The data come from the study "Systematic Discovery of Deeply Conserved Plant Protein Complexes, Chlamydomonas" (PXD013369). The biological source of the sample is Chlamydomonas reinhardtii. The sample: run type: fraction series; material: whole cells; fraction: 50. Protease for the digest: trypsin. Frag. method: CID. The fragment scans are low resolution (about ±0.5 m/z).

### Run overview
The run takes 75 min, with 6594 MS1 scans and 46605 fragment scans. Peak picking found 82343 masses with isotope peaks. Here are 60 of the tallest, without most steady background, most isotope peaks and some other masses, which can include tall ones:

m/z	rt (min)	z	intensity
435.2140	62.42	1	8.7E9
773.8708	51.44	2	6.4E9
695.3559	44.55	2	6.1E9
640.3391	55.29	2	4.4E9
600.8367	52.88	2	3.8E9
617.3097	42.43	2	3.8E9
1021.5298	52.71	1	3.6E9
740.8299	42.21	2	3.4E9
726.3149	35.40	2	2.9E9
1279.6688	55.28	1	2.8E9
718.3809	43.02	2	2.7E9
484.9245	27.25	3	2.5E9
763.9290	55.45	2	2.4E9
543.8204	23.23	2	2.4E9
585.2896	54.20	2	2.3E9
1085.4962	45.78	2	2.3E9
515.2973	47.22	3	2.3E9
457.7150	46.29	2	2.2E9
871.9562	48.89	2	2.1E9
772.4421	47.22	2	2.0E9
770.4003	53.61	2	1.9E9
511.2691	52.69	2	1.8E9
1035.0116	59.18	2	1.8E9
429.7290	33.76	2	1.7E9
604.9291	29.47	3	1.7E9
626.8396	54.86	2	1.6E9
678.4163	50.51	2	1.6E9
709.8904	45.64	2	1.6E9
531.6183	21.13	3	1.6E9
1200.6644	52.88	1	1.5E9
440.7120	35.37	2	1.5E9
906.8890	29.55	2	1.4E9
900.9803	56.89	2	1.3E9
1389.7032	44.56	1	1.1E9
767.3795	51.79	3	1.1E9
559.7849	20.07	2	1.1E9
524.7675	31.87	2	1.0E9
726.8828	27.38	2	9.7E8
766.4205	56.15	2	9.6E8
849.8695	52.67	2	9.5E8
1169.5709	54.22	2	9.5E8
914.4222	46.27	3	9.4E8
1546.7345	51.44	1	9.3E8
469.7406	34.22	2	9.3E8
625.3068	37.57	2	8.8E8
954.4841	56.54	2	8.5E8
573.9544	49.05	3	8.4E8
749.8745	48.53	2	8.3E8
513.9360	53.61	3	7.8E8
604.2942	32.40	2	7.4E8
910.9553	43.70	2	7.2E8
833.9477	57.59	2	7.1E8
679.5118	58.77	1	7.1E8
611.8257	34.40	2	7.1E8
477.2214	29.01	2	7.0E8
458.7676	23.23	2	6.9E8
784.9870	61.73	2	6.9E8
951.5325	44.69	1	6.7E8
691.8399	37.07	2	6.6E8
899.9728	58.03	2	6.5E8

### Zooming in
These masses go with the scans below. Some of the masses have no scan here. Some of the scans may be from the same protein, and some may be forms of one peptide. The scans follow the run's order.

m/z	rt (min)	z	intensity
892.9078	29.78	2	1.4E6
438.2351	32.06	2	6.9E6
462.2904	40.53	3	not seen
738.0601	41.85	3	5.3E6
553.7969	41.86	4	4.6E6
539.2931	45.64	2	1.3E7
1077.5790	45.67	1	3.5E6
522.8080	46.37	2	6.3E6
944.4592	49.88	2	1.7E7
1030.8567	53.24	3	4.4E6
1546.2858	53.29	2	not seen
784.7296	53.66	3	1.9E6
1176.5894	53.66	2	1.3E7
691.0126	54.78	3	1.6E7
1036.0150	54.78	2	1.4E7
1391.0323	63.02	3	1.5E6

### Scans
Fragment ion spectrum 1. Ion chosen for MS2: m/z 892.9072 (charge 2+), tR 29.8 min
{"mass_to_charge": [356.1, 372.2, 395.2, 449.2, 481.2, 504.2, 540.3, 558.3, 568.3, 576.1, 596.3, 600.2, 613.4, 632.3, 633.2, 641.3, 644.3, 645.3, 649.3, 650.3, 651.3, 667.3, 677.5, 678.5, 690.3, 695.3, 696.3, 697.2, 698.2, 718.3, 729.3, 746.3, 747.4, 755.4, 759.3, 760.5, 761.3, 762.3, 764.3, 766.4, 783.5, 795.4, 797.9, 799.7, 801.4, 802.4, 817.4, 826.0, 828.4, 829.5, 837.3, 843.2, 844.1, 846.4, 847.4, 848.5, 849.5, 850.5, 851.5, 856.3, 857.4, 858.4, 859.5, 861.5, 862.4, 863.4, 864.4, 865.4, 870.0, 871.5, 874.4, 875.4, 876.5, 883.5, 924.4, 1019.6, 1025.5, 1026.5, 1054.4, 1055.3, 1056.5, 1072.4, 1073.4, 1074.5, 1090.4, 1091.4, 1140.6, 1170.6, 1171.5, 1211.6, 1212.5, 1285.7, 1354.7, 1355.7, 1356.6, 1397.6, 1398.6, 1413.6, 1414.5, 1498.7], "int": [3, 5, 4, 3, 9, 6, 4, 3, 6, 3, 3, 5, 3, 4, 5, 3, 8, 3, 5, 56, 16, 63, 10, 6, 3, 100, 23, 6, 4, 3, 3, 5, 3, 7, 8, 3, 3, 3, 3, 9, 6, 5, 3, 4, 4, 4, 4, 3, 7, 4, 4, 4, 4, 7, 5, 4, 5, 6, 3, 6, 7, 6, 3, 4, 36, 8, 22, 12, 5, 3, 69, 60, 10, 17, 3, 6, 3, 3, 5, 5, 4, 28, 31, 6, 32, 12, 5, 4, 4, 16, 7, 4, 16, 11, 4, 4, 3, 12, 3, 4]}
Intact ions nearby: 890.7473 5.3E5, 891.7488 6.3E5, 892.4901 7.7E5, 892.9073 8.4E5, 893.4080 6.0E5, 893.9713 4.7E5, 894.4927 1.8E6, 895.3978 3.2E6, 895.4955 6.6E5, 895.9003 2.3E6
Hits:
1. TANTWGDDSAAPPEPQK	very strong, 99%
Source protein: Intraflagellar transport protein 43 (IFT43, A8HYP5)
Matched peaks: 372.2 (y3), 695.3 (y6), 696.3 (y6 isotope), 718.3 (a7), 729.3 (b7-NH3), 746.3 (b7), 747.4 (b7 isotope), 766.4 (y7), 843.2 (b8-H2O), 861.5 (b8), 924.4 (y9), 1072.4 (b11-H2O), 1073.4 (b11-NH3), 1074.5 (b11-NH3 isotope), 1090.4 (b11), 1091.4 (b11 isotope), 1211.6 (y12), 1212.5 (y12 isotope), 1397.6 (y13), 1398.6 (y13 isotope), 1413.6 (b14), 1414.5 (b14 isotope), 1498.7 (y14)

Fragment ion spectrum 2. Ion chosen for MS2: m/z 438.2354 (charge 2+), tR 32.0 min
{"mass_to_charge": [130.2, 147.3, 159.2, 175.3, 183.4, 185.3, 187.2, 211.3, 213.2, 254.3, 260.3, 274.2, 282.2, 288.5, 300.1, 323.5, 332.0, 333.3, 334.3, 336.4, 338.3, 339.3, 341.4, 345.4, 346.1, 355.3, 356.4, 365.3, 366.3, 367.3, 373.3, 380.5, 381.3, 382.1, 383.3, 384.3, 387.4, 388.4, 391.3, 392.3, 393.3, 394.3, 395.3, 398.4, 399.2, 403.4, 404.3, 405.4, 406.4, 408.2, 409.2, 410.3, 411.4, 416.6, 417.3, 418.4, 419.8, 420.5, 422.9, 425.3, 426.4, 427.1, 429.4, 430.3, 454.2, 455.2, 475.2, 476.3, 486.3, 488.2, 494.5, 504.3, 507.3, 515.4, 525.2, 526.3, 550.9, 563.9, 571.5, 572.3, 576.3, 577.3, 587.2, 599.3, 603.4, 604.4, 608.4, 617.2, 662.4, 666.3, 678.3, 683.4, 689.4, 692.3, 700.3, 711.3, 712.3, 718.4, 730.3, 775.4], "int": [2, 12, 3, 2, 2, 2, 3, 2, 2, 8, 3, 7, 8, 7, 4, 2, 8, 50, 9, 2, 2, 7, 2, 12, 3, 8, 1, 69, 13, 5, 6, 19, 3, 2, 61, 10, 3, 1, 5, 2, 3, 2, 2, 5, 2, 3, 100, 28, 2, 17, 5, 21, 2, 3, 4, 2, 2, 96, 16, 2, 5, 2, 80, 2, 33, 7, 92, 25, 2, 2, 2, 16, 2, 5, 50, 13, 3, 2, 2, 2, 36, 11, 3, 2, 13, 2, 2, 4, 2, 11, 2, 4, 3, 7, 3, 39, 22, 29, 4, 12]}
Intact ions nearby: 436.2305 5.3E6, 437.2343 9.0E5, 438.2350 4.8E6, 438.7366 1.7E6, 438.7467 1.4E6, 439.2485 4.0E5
Hits:
1. EGLTAAWK	very strong, 99%
Source protein: Uncharacterized protein (CHLRE_01g047800v5, A8HN52)
Matched peaks: 147.3 (y1), 187.2 (b2), 282.2 (b3-H2O), 300.1 (b3), 333.3 (y2), 345.4 (y6(2+)), 383.3 (b4-H2O), 384.3 (b4-H2O isotope), 404.3 (y3), 405.4 (y3 isotope), 429.4 (prec-H2O(2+)), 475.2 (y4), 476.3 (y4 isotope), 576.3 (y5), 577.3 (y5 isotope)

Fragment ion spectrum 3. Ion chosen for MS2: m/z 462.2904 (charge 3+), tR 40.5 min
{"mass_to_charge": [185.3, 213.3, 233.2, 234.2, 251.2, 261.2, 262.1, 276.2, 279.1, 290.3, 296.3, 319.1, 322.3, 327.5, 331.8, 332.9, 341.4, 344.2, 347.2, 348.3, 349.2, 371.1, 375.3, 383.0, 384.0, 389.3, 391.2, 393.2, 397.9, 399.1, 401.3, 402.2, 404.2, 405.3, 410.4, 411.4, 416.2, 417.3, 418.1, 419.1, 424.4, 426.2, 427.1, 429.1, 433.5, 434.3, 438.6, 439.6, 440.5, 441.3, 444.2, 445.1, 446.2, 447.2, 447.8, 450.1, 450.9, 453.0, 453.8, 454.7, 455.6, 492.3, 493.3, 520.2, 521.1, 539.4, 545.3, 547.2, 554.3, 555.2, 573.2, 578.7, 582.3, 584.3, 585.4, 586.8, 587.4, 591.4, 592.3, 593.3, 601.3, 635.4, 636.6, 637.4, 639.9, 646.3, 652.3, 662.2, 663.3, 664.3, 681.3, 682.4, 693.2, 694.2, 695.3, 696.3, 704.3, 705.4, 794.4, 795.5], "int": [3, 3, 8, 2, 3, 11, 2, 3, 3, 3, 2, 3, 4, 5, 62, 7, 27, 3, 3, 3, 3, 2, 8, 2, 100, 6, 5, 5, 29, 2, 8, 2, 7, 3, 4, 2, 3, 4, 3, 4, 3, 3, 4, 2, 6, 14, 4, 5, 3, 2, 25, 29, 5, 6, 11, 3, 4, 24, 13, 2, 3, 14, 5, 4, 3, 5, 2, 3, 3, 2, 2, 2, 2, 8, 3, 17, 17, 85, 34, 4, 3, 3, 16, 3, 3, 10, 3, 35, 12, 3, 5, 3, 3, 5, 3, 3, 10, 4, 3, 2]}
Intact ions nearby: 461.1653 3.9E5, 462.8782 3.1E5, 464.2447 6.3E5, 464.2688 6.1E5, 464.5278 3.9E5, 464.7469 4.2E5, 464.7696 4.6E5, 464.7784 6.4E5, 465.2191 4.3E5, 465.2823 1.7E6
Hits:
1. IVKENPIVVFVK	very strong, 99%
Source protein: Uncharacterized protein (CHLRE_01g047800v5, A8HN52)
Matched peaks: 341.4 (b6(2+) or b3), 375.3 (y3-H2O), 393.2 (y3), 397.9 (b7(2+)), 401.3 (y7(2+)), 492.3 (y4), 493.3 (y4 isotope), 584.3 (b5), 585.4 (b5 isotope), 586.8 (y10(2+)), 591.4 (y5), 592.3 (y5 isotope), 636.6 (y11(2+)), 681.3 (b6), 704.3 (y6), 705.4 (y6 isotope), 794.4 (b7)

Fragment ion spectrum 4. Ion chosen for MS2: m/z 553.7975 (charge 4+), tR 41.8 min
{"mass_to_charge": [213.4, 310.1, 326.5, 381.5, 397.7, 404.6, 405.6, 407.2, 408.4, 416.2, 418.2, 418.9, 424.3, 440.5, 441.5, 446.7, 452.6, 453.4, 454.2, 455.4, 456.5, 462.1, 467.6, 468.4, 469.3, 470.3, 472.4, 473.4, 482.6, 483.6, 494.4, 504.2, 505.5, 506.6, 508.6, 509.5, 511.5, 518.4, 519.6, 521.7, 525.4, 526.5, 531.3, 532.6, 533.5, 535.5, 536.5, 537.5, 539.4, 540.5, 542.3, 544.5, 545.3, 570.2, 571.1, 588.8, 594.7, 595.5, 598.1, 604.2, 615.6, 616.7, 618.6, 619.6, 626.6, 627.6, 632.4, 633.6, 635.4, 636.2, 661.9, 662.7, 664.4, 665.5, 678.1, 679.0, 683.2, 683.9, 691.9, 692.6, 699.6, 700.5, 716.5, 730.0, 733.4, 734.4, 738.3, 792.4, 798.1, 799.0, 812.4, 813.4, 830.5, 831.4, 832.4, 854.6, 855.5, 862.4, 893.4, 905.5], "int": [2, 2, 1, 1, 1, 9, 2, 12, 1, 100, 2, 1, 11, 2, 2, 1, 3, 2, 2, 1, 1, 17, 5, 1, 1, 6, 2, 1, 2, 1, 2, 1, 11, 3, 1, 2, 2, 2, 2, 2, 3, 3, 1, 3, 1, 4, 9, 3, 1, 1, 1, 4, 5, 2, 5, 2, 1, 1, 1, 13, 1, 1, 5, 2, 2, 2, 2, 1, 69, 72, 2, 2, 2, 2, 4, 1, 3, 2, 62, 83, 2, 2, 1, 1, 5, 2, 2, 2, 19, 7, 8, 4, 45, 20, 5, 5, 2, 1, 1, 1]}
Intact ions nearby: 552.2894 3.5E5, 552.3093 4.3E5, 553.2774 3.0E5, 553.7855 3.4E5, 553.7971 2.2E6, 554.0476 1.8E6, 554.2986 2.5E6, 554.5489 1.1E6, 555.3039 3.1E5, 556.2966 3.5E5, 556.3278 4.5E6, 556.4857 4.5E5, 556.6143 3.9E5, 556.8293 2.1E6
Hits:
1. KVSASVATHMQELPDLTGSIK	very strong, 99%
Source protein: Uncharacterized protein (CHLRE_01g047800v5, A8HN52)
Matched peaks: 404.6 (y4), 405.6 (y4 isotope), 416.2 (y8(2+)), 424.3 (b12(3+)), 462.1 (b13(3+)), 505.5 (y5), 506.6 (y5 isotope), 571.1 (b11(2+)), 618.6 (y6), 619.6 (y6 isotope), 635.4 (b12(2+)), 691.9 (b13(2+)), 733.4 (y7), 734.4 (y7 isotope), 798.1 (b15(2+)), 830.5 (y8), 831.4 (y8 isotope), 854.6 (b16(2+))

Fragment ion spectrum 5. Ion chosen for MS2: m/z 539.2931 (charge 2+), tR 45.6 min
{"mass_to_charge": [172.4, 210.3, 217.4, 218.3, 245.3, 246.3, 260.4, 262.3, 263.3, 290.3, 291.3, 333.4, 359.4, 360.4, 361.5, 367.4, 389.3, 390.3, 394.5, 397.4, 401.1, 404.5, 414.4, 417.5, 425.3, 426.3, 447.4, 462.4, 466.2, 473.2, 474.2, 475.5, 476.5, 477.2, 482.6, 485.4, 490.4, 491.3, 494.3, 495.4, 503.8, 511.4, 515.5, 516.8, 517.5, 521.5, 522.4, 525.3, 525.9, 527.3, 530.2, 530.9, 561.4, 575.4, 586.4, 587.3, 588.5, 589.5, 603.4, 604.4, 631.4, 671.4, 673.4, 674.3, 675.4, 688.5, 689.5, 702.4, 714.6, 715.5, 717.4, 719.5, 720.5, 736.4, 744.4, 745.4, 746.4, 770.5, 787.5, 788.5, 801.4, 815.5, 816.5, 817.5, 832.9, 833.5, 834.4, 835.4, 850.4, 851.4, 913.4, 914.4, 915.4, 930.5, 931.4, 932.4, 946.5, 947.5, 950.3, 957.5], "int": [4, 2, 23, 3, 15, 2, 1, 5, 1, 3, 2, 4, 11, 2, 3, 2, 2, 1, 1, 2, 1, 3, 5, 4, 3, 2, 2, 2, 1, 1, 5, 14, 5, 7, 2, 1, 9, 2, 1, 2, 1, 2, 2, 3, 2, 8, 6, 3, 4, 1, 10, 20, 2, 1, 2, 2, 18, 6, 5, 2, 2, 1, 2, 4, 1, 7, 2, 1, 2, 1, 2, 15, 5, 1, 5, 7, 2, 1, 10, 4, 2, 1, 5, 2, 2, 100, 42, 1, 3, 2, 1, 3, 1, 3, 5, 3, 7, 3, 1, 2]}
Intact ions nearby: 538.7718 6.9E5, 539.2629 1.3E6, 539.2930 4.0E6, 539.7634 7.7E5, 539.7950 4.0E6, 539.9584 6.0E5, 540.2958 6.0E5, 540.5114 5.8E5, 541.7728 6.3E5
Hits:
1. MINMLNTLK	very strong, 99%
Source protein: Uncharacterized protein (CHLRE_01g047800v5, A8HN52)
Matched peaks: 217.4 (a2), 245.3 (b2), 359.4 (b3), 360.4 (b3 isotope), 361.5 (y3), 475.5 (y4), 476.5 (y4 isotope), 490.4 (b4), 491.3 (b4 isotope), 530.2 (prec-H2O(2+)), 588.5 (y5), 589.5 (y5 isotope), 603.4 (b5), 604.4 (b5 isotope), 719.5 (y6), 720.5 (y6 isotope), 816.5 (y7-NH3), 817.5 (y7-NH3 isotope), 833.5 (y7), 834.4 (y7 isotope), 946.5 (y8), 947.5 (y8 isotope)

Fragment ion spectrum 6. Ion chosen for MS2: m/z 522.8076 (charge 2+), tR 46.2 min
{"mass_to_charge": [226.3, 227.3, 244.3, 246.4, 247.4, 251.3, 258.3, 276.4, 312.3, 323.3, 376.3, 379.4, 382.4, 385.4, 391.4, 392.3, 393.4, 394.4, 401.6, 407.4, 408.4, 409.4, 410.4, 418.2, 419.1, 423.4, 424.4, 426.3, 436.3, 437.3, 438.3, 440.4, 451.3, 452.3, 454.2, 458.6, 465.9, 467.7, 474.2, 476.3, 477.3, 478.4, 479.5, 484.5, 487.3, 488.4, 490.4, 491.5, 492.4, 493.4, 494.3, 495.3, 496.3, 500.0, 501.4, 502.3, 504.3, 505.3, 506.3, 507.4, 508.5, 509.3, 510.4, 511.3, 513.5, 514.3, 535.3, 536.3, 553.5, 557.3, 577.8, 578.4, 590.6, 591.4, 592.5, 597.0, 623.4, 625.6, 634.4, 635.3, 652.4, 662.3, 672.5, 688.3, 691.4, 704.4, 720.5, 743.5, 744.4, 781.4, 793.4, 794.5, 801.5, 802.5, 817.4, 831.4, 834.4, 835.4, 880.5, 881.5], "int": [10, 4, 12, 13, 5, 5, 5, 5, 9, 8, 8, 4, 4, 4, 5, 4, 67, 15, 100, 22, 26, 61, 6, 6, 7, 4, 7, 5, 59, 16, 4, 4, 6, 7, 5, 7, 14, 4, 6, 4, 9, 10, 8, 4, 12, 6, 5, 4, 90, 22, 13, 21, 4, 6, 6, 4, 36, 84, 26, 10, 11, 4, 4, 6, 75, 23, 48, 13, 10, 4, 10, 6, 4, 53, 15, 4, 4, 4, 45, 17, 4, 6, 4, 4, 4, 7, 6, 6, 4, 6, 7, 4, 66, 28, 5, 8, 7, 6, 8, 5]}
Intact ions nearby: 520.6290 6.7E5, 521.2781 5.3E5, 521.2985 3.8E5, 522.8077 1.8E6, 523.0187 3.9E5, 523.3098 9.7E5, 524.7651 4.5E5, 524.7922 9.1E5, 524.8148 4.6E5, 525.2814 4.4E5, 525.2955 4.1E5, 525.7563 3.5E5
Relative to scan 3, this peptide measures about 340.25 Da lighter. The peaks in common include that scan's y3, y4, y5, y6 and y7(2+). Moved by the same mass: that scan's b5 to 244.3 (b2 here), b7 to 454.2 (b4 here).
Hits:
1. ENPIVVFVK	very strong, 99%
Source protein: Uncharacterized protein (CHLRE_01g047800v5, A8HN52)
Matched peaks: 226.3 (b2-H2O), 244.3 (b2), 246.4 (y2), 323.3 (b3-H2O), 376.3 (y3-NH3), 393.4 (y3), 394.4 (y3 isotope), 401.6 (y7(2+)), 436.3 (b4-H2O), 437.3 (b4-H2O isotope), 454.2 (b4), 492.4 (y4), 493.4 (y4 isotope), 513.5 (prec-H2O(2+)), 535.3 (b5-H2O), 553.5 (b5), 591.4 (y5), 592.5 (y5 isotope), 634.4 (b6-H2O), 635.3 (b6-H2O isotope), 652.4 (b6), 704.4 (y6), 781.4 (b7-H2O), 801.5 (y7), 802.5 (y7 isotope), 880.5 (b8-H2O)

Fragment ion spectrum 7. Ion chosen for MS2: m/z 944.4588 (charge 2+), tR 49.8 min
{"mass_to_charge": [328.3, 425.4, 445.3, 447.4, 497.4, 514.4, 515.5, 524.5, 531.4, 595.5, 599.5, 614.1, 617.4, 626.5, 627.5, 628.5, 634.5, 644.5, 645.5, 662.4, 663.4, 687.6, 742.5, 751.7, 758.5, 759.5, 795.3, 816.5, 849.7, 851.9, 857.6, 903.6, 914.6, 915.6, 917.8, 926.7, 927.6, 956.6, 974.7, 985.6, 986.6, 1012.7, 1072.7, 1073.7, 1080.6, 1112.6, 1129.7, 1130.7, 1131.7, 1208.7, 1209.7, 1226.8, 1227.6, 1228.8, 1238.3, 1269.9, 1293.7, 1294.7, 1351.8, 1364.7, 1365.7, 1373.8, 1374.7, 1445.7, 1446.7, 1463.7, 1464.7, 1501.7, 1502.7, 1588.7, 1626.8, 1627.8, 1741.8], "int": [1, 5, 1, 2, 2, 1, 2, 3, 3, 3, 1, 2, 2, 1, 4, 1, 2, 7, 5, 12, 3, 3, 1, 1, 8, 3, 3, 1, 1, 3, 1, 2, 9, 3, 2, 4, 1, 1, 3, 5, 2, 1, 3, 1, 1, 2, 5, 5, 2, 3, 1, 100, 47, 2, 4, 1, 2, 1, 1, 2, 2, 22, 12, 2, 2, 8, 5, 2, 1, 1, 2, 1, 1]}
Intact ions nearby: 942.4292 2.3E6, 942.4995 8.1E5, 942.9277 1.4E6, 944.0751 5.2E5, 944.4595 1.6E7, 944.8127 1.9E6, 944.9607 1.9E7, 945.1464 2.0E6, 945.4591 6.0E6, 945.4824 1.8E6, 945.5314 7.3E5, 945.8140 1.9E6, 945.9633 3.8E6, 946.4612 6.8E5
Hits:
1. GELSQFPGSAGVYAVYDK	very strong, 99%
Source protein: Uncharacterized protein (CHLRE_01g047800v5, A8HN52)
Matched peaks: 425.4 (y3), 515.5 (b5), 524.5 (y4), 595.5 (y5), 614.1 (y12(2+)), 644.5 (b6-H2O), 662.4 (b6), 663.4 (b6 isotope), 687.6 (y13(2+)), 758.5 (y6), 759.5 (b7), 795.3 (y15(2+)), 851.9 (y16(2+)), 857.6 (y7), 903.6 (b9), 914.6 (y8), 915.6 (y8 isotope), 974.7 (b10), 985.6 (y9), 986.6 (y9 isotope), 1072.7 (y10), 1073.7 (y10 isotope), 1129.7 (y11), 1130.7 (b12), 1131.7 (b12 isotope), 1208.7 (y12-H2O), 1226.8 (y12), 1227.6 (y12 isotope), 1293.7 (b13), 1294.7 (b13 isotope), 1364.7 (b14), 1365.7 (b14 isotope), 1373.8 (y13), 1374.7 (y13 isotope), 1463.7 (b15), 1464.7 (b15 isotope)

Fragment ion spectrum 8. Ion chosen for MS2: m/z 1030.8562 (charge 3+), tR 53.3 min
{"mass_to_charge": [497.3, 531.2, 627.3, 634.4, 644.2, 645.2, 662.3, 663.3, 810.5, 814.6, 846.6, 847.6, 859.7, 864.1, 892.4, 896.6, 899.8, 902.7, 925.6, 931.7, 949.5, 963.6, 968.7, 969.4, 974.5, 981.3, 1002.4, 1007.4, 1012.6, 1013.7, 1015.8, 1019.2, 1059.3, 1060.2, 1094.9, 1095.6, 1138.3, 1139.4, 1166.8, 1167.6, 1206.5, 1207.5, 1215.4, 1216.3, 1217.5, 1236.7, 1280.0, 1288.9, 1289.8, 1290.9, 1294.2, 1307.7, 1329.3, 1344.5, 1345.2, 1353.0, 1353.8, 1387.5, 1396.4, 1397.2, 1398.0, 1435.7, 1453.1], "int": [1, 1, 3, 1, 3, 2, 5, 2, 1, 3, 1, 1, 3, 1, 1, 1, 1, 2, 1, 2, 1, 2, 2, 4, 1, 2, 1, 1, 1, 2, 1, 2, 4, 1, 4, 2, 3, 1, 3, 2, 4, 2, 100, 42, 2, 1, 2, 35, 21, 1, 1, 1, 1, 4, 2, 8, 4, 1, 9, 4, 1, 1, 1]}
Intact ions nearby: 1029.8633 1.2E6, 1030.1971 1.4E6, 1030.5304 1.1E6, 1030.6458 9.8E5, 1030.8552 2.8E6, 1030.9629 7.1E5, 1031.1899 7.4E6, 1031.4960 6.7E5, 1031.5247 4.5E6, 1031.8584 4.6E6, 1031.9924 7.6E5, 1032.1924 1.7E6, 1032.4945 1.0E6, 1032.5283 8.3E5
Compared with scan 7, this peptide measures about 1202.64 Da heavier. Shared peaks include scan 7's b6. Moved by the same mass, divided by the ion's charge: that scan's y12(2+) to 1215.4 (y23(2+) here), y13(2+) to 1288.9 (y24(2+) here), y15(2+) to 1396.4 (y26(2+) here).
Hits:
1. GELSQFPGSAGVYAVYDKNGTLQYIGLSR	very strong, 99%
Source protein: Uncharacterized protein (CHLRE_01g047800v5, A8HN52)
Matched peaks: 644.2 (b6-H2O), 662.3 (b6), 663.3 (b6 isotope), 859.7 (y24(3+)), 981.3 (y17(2+)), 1059.3 (y19(2+)), 1094.9 (y20(2+)), 1138.3 (y21(2+)), 1166.8 (y22(2+)), 1215.4 (y23(2+)), 1288.9 (y24(2+)), 1353.0 (y25(2+)), 1396.4 (y26(2+))

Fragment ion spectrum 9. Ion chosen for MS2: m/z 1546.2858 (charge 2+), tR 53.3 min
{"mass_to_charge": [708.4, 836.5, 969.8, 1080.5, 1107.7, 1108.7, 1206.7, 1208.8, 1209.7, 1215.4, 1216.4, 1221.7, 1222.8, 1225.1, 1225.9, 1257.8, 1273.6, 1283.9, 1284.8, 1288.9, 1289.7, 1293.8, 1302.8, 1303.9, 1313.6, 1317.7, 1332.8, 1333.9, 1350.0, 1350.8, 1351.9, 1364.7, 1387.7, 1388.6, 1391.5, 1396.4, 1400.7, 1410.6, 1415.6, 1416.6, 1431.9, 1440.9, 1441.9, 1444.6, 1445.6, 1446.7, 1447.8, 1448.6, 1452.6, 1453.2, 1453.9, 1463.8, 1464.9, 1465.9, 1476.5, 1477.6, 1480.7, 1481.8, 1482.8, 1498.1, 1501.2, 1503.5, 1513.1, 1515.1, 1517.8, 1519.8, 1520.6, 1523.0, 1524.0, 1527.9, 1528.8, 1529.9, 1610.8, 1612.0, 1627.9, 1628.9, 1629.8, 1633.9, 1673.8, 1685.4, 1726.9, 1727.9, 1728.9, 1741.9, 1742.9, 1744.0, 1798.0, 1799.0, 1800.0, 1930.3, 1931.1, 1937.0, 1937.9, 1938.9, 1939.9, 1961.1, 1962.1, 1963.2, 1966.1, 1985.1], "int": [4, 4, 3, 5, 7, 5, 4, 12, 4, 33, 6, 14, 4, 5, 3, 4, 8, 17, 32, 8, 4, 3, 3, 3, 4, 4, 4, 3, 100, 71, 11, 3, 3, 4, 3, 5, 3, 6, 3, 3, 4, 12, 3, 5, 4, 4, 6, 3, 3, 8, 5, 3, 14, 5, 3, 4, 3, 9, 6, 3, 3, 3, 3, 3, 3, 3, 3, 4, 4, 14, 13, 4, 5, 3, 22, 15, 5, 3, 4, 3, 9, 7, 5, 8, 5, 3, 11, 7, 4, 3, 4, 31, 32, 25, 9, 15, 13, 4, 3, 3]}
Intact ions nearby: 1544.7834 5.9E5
Hits:
1. GELSQFPGSAGVYAVYDKNGTLQYIGLSR as its M+1 isotope	moderate, 75%
2. GELSQFPGSAGVYAVYDKN(+0.98)GTLQYIGLSR	very weak, 25%
The extra dalton could be deamidation or an isotope peak.
Source protein: Uncharacterized protein (CHLRE_01g047800v5, A8HN52)
Matched peaks (best match): 708.4 (y6), 836.5 (y7), 1107.7 (y10), 1108.7 (y10 isotope), 1215.4 (y23(2+)), 1221.7 (y11), 1222.8 (y11 isotope), 1288.9 (y24(2+)), 1293.8 (b13), 1332.8 (y12-NH3), 1333.9 (y12-NH3 isotope), 1350.0 (y12), 1350.8 (y12 isotope), 1364.7 (b14), 1447.8 (y13-NH3), 1453.2 (y27(2+)), 1463.8 (b15), 1464.9 (y13), 1465.9 (y13 isotope), 1610.8 (y14-NH3), 1612.0 (y14-NH3 isotope), 1627.9 (y14), 1628.9 (y14 isotope), 1726.9 (y15), 1727.9 (y15 isotope), 1741.9 (b17), 1742.9 (b17 isotope), 1798.0 (y16), 1799.0 (y16 isotope), 1961.1 (y17), 1962.1 (y17 isotope), 1966.1 (b19-H2O)

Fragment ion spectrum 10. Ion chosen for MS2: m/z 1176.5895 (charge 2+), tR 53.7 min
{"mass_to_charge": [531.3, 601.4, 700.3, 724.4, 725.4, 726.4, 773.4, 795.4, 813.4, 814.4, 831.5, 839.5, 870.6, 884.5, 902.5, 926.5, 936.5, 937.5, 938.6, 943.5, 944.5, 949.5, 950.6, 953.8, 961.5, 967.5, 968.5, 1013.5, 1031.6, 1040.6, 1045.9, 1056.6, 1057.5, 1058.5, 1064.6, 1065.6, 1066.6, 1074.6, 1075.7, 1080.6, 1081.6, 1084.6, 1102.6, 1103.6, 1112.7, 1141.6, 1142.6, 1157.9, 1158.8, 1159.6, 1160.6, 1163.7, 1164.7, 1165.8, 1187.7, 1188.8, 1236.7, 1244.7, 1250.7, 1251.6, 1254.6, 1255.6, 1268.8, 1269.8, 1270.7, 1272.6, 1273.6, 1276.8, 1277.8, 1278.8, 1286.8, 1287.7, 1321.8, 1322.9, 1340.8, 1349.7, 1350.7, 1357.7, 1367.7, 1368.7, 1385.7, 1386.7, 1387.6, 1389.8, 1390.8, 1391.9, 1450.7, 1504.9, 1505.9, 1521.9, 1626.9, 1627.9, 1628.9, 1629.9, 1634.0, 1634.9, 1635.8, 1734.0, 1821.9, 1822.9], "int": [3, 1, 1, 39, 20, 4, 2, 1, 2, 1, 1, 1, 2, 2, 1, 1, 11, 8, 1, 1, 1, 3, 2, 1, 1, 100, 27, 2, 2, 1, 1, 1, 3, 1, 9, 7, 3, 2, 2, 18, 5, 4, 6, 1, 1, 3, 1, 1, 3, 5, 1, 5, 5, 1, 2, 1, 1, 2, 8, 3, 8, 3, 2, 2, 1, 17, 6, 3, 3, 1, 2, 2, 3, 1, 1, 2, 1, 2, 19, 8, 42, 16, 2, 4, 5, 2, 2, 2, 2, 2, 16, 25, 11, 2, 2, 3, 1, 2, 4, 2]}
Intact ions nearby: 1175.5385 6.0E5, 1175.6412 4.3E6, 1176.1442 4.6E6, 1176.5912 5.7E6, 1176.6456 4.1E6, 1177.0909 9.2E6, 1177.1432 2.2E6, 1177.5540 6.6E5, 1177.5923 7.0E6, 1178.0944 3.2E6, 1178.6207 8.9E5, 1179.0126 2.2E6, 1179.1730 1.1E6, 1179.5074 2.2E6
Hits:
1. SWVEETVAEAGIIPPGNAPGETK	strong, 90%
Source protein: Uncharacterized protein (CHLRE_01g047800v5, A8HN52)
Matched peaks: 531.3 (y5), 949.5 (y10-H2O), 967.5 (y10), 968.5 (y10 isotope), 1013.5 (b9-H2O), 1074.6 (a10), 1080.6 (y11), 1081.6 (y11 isotope), 1084.6 (b10-H2O), 1102.6 (b10), 1103.6 (b10 isotope), 1141.6 (b11-H2O), 1142.6 (b11-H2O isotope), 1159.6 (b11), 1160.6 (b11 isotope), 1250.7 (y13), 1251.6 (y13 isotope), 1254.6 (b12-H2O), 1272.6 (b12), 1273.6 (b12 isotope), 1321.8 (y14), 1322.9 (y14 isotope), 1367.7 (b13-H2O), 1385.7 (b13), 1386.7 (b13 isotope), 1504.9 (y16-NH3), 1505.9 (y16-NH3 isotope), 1521.9 (y16), 1821.9 (b18), 1822.9 (b18 isotope)

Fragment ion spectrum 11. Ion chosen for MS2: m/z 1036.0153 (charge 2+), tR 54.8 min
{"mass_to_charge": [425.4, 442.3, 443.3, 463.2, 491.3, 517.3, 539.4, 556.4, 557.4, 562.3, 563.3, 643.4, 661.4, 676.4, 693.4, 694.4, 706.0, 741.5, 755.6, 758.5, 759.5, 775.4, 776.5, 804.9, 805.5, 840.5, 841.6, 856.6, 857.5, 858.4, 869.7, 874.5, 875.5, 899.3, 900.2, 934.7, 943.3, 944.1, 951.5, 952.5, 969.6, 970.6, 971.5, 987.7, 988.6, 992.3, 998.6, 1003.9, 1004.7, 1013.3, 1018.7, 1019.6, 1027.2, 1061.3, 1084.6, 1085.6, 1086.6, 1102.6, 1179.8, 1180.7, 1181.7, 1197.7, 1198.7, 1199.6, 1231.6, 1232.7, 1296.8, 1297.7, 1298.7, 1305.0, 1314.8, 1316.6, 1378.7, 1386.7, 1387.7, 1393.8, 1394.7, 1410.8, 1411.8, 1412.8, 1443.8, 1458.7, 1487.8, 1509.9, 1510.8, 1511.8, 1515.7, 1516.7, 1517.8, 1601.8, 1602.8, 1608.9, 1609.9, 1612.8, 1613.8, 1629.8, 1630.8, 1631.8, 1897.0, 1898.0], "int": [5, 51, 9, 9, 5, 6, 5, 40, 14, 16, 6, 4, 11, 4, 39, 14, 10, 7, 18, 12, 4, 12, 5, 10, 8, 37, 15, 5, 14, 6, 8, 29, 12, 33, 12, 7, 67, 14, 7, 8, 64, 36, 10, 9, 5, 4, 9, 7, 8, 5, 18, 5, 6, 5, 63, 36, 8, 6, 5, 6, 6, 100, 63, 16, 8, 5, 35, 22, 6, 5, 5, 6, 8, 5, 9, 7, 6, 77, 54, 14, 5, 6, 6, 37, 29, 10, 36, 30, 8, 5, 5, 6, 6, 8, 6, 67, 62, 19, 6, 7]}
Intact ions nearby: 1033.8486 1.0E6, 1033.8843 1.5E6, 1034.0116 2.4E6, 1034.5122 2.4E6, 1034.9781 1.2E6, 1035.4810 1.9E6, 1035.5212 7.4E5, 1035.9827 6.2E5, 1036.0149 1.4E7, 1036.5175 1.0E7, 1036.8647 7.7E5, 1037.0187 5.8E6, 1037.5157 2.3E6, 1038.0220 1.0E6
Hits:
1. ADFEVVNVLDEFHNPGLR	very strong, 99%
Source protein: Uncharacterized protein (CHLRE_01g047800v5, A8HN52)
Matched peaks: 425.4 (y4-NH3), 442.3 (y4), 443.3 (y4 isotope), 463.2 (b4), 539.4 (y5-NH3), 556.4 (y5), 557.4 (y5 isotope), 562.3 (b5), 563.3 (b5 isotope), 643.4 (b6-H2O), 661.4 (b6), 676.4 (y6-NH3), 693.4 (y6), 694.4 (y6 isotope), 706.0 (y12(2+)), 755.6 (y13(2+)), 758.5 (b7-NH3), 759.5 (b7-NH3 isotope), 775.4 (b7), 776.5 (b7 isotope), 804.9 (y14(2+)), 840.5 (y7), 841.6 (y7 isotope), 856.6 (b8-H2O), 857.5 (b8-NH3), 858.4 (b8-NH3 isotope), 869.7 (y15(2+)), 874.5 (b8), 875.5 (b8 isotope), 943.3 (y16(2+)), 951.5 (y8-H2O), 952.5 (y8-NH3), 969.6 (y8), 970.6 (y8 isotope), 987.7 (b9), 988.6 (b9 isotope), 1027.2 (prec-H2O(2+)), 1084.6 (y9), 1085.6 (y9 isotope), 1102.6 (b10), 1179.8 (y10-H2O), 1180.7 (y10-NH3), 1197.7 (y10), 1198.7 (y10 isotope), 1231.6 (b11), 1232.7 (b11 isotope), 1296.8 (y11), 1297.7 (y11 isotope), 1378.7 (b12), 1393.8 (y12-NH3), 1394.7 (y12-NH3 isotope), 1410.8 (y12), 1411.8 (y12 isotope), 1487.8 (a13), 1509.9 (y13), 1510.8 (y13 isotope), 1515.7 (b13), 1516.7 (b13 isotope), 1601.8 (a14), 1608.9 (y14), 1609.9 (y14 isotope), 1612.8 (b14-NH3), 1613.8 (b14-NH3 isotope), 1629.8 (b14), 1630.8 (b14 isotope), 1897.0 (b17), 1898.0 (b17 isotope)

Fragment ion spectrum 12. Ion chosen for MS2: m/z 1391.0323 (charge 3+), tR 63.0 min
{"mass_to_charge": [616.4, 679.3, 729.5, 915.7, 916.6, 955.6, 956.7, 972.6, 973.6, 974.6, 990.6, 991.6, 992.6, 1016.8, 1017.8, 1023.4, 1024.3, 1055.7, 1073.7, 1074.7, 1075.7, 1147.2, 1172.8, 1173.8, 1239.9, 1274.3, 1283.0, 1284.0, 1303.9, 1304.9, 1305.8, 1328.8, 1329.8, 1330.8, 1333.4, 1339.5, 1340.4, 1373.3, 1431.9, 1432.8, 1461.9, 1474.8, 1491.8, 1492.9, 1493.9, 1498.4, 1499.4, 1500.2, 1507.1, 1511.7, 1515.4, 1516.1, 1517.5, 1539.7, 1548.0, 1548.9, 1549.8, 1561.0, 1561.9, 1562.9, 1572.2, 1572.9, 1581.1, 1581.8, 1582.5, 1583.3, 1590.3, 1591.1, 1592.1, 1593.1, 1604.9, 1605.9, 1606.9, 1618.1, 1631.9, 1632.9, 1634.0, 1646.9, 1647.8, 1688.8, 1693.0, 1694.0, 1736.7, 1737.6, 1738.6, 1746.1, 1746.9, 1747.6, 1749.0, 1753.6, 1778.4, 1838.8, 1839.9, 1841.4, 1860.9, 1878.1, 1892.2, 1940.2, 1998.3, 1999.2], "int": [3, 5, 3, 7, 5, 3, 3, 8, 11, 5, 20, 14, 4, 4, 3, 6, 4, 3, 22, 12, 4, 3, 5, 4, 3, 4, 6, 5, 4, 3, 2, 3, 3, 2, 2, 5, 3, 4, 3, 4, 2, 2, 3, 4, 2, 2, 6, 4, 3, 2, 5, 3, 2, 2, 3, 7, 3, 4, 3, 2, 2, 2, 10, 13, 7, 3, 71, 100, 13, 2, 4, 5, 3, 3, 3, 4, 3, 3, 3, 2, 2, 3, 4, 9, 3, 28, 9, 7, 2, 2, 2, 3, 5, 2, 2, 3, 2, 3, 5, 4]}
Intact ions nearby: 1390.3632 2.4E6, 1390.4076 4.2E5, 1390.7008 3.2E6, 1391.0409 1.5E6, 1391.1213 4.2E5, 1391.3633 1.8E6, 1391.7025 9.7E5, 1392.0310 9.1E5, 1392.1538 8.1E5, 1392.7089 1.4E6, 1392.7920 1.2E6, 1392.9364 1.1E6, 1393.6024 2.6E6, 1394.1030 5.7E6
Hits:
1. NYSQWPTIPQLYISGEFVGGADIAEQ(+0.98)MVGTGELQTLVR as its M+2 isotope	moderate, 80%
2. NYSQWPTIPQ(+0.98)LYISGEFVGGADIAEQMVGTGELQTLVR as its M+2 isotope	very weak, 5%
Source protein: Uncharacterized protein (CHLRE_01g047800v5, A8HN52)
Matched peaks (best match): 616.4 (y5), 679.3 (b5), 729.5 (y6), 915.7 (y8), 916.6 (y8 isotope), 972.6 (b8-H2O), 973.6 (b8-NH3), 974.6 (b8-NH3 isotope), 990.6 (b8), 991.6 (b8 isotope), 1016.8 (y9), 1017.8 (y9 isotope), 1055.7 (y10-H2O), 1073.7 (y10), 1074.7 (y10 isotope), 1172.8 (y11), 1173.8 (y11 isotope), 1239.9 (y24(2+)), 1303.9 (y12), 1328.8 (b11), 1329.8 (b11 isotope), 1432.8 (y13), 1491.8 (b12), 1590.3 (y30(2+)), 1604.9 (b13), 1605.9 (b13 isotope), 1632.9 (y15), 1634.0 (y15 isotope), 1746.1 (y16 or y33(2+)), 1749.0 (b15), 1878.1 (b16)

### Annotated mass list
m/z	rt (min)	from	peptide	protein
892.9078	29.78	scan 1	TANTWGDDSAAPPEPQK	IFT43
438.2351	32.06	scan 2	EGLTAAWK	Uncharacterized protein (A8HN52)
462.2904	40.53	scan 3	IVKENPIVVFVK	Uncharacterized protein (A8HN52)
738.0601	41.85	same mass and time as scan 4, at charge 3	KVSASVATHMQELPDLTGSIK	Uncharacterized protein (A8HN52)
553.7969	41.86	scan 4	KVSASVATHMQELPDLTGSIK	Uncharacterized protein (A8HN52)
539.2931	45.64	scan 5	MINMLNTLK	Uncharacterized protein (A8HN52)
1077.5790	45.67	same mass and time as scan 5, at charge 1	MINMLNTLK	Uncharacterized protein (A8HN52)
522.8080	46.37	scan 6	ENPIVVFVK	Uncharacterized protein (A8HN52)
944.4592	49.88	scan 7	GELSQFPGSAGVYAVYDK	Uncharacterized protein (A8HN52)
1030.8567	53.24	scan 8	GELSQFPGSAGVYAVYDKNGTLQYIGLSR	Uncharacterized protein (A8HN52)
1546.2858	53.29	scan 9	GELSQFPGSAGVYAVYDKNGTLQYIGLSR as its M+1 isotope (uncertain)	Uncharacterized protein (A8HN52)
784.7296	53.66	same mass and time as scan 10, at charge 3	SWVEETVAEAGIIPPGNAPGETK	Uncharacterized protein (A8HN52)
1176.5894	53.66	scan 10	SWVEETVAEAGIIPPGNAPGETK	Uncharacterized protein (A8HN52)
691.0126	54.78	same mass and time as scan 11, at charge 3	ADFEVVNVLDEFHNPGLR	Uncharacterized protein (A8HN52)
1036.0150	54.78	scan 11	ADFEVVNVLDEFHNPGLR	Uncharacterized protein (A8HN52)
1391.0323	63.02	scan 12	NYSQWPTIPQLYISGEFVGGADIAEQ(+0.98)MVGTGELQTLVR as its M+2 isotope (uncertain)	Uncharacterized protein (A8HN52)

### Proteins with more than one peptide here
- Scans 2, 3, 4, 5, 6, 7, 8, 9, 10, 11 and 12: 10 peptides of Uncharacterized protein (CHLRE_01g047800v5, A8HN52). These scans cover residues 57-106, 116-146, 180-191, 205-231 and 236-273 of its 281 residues.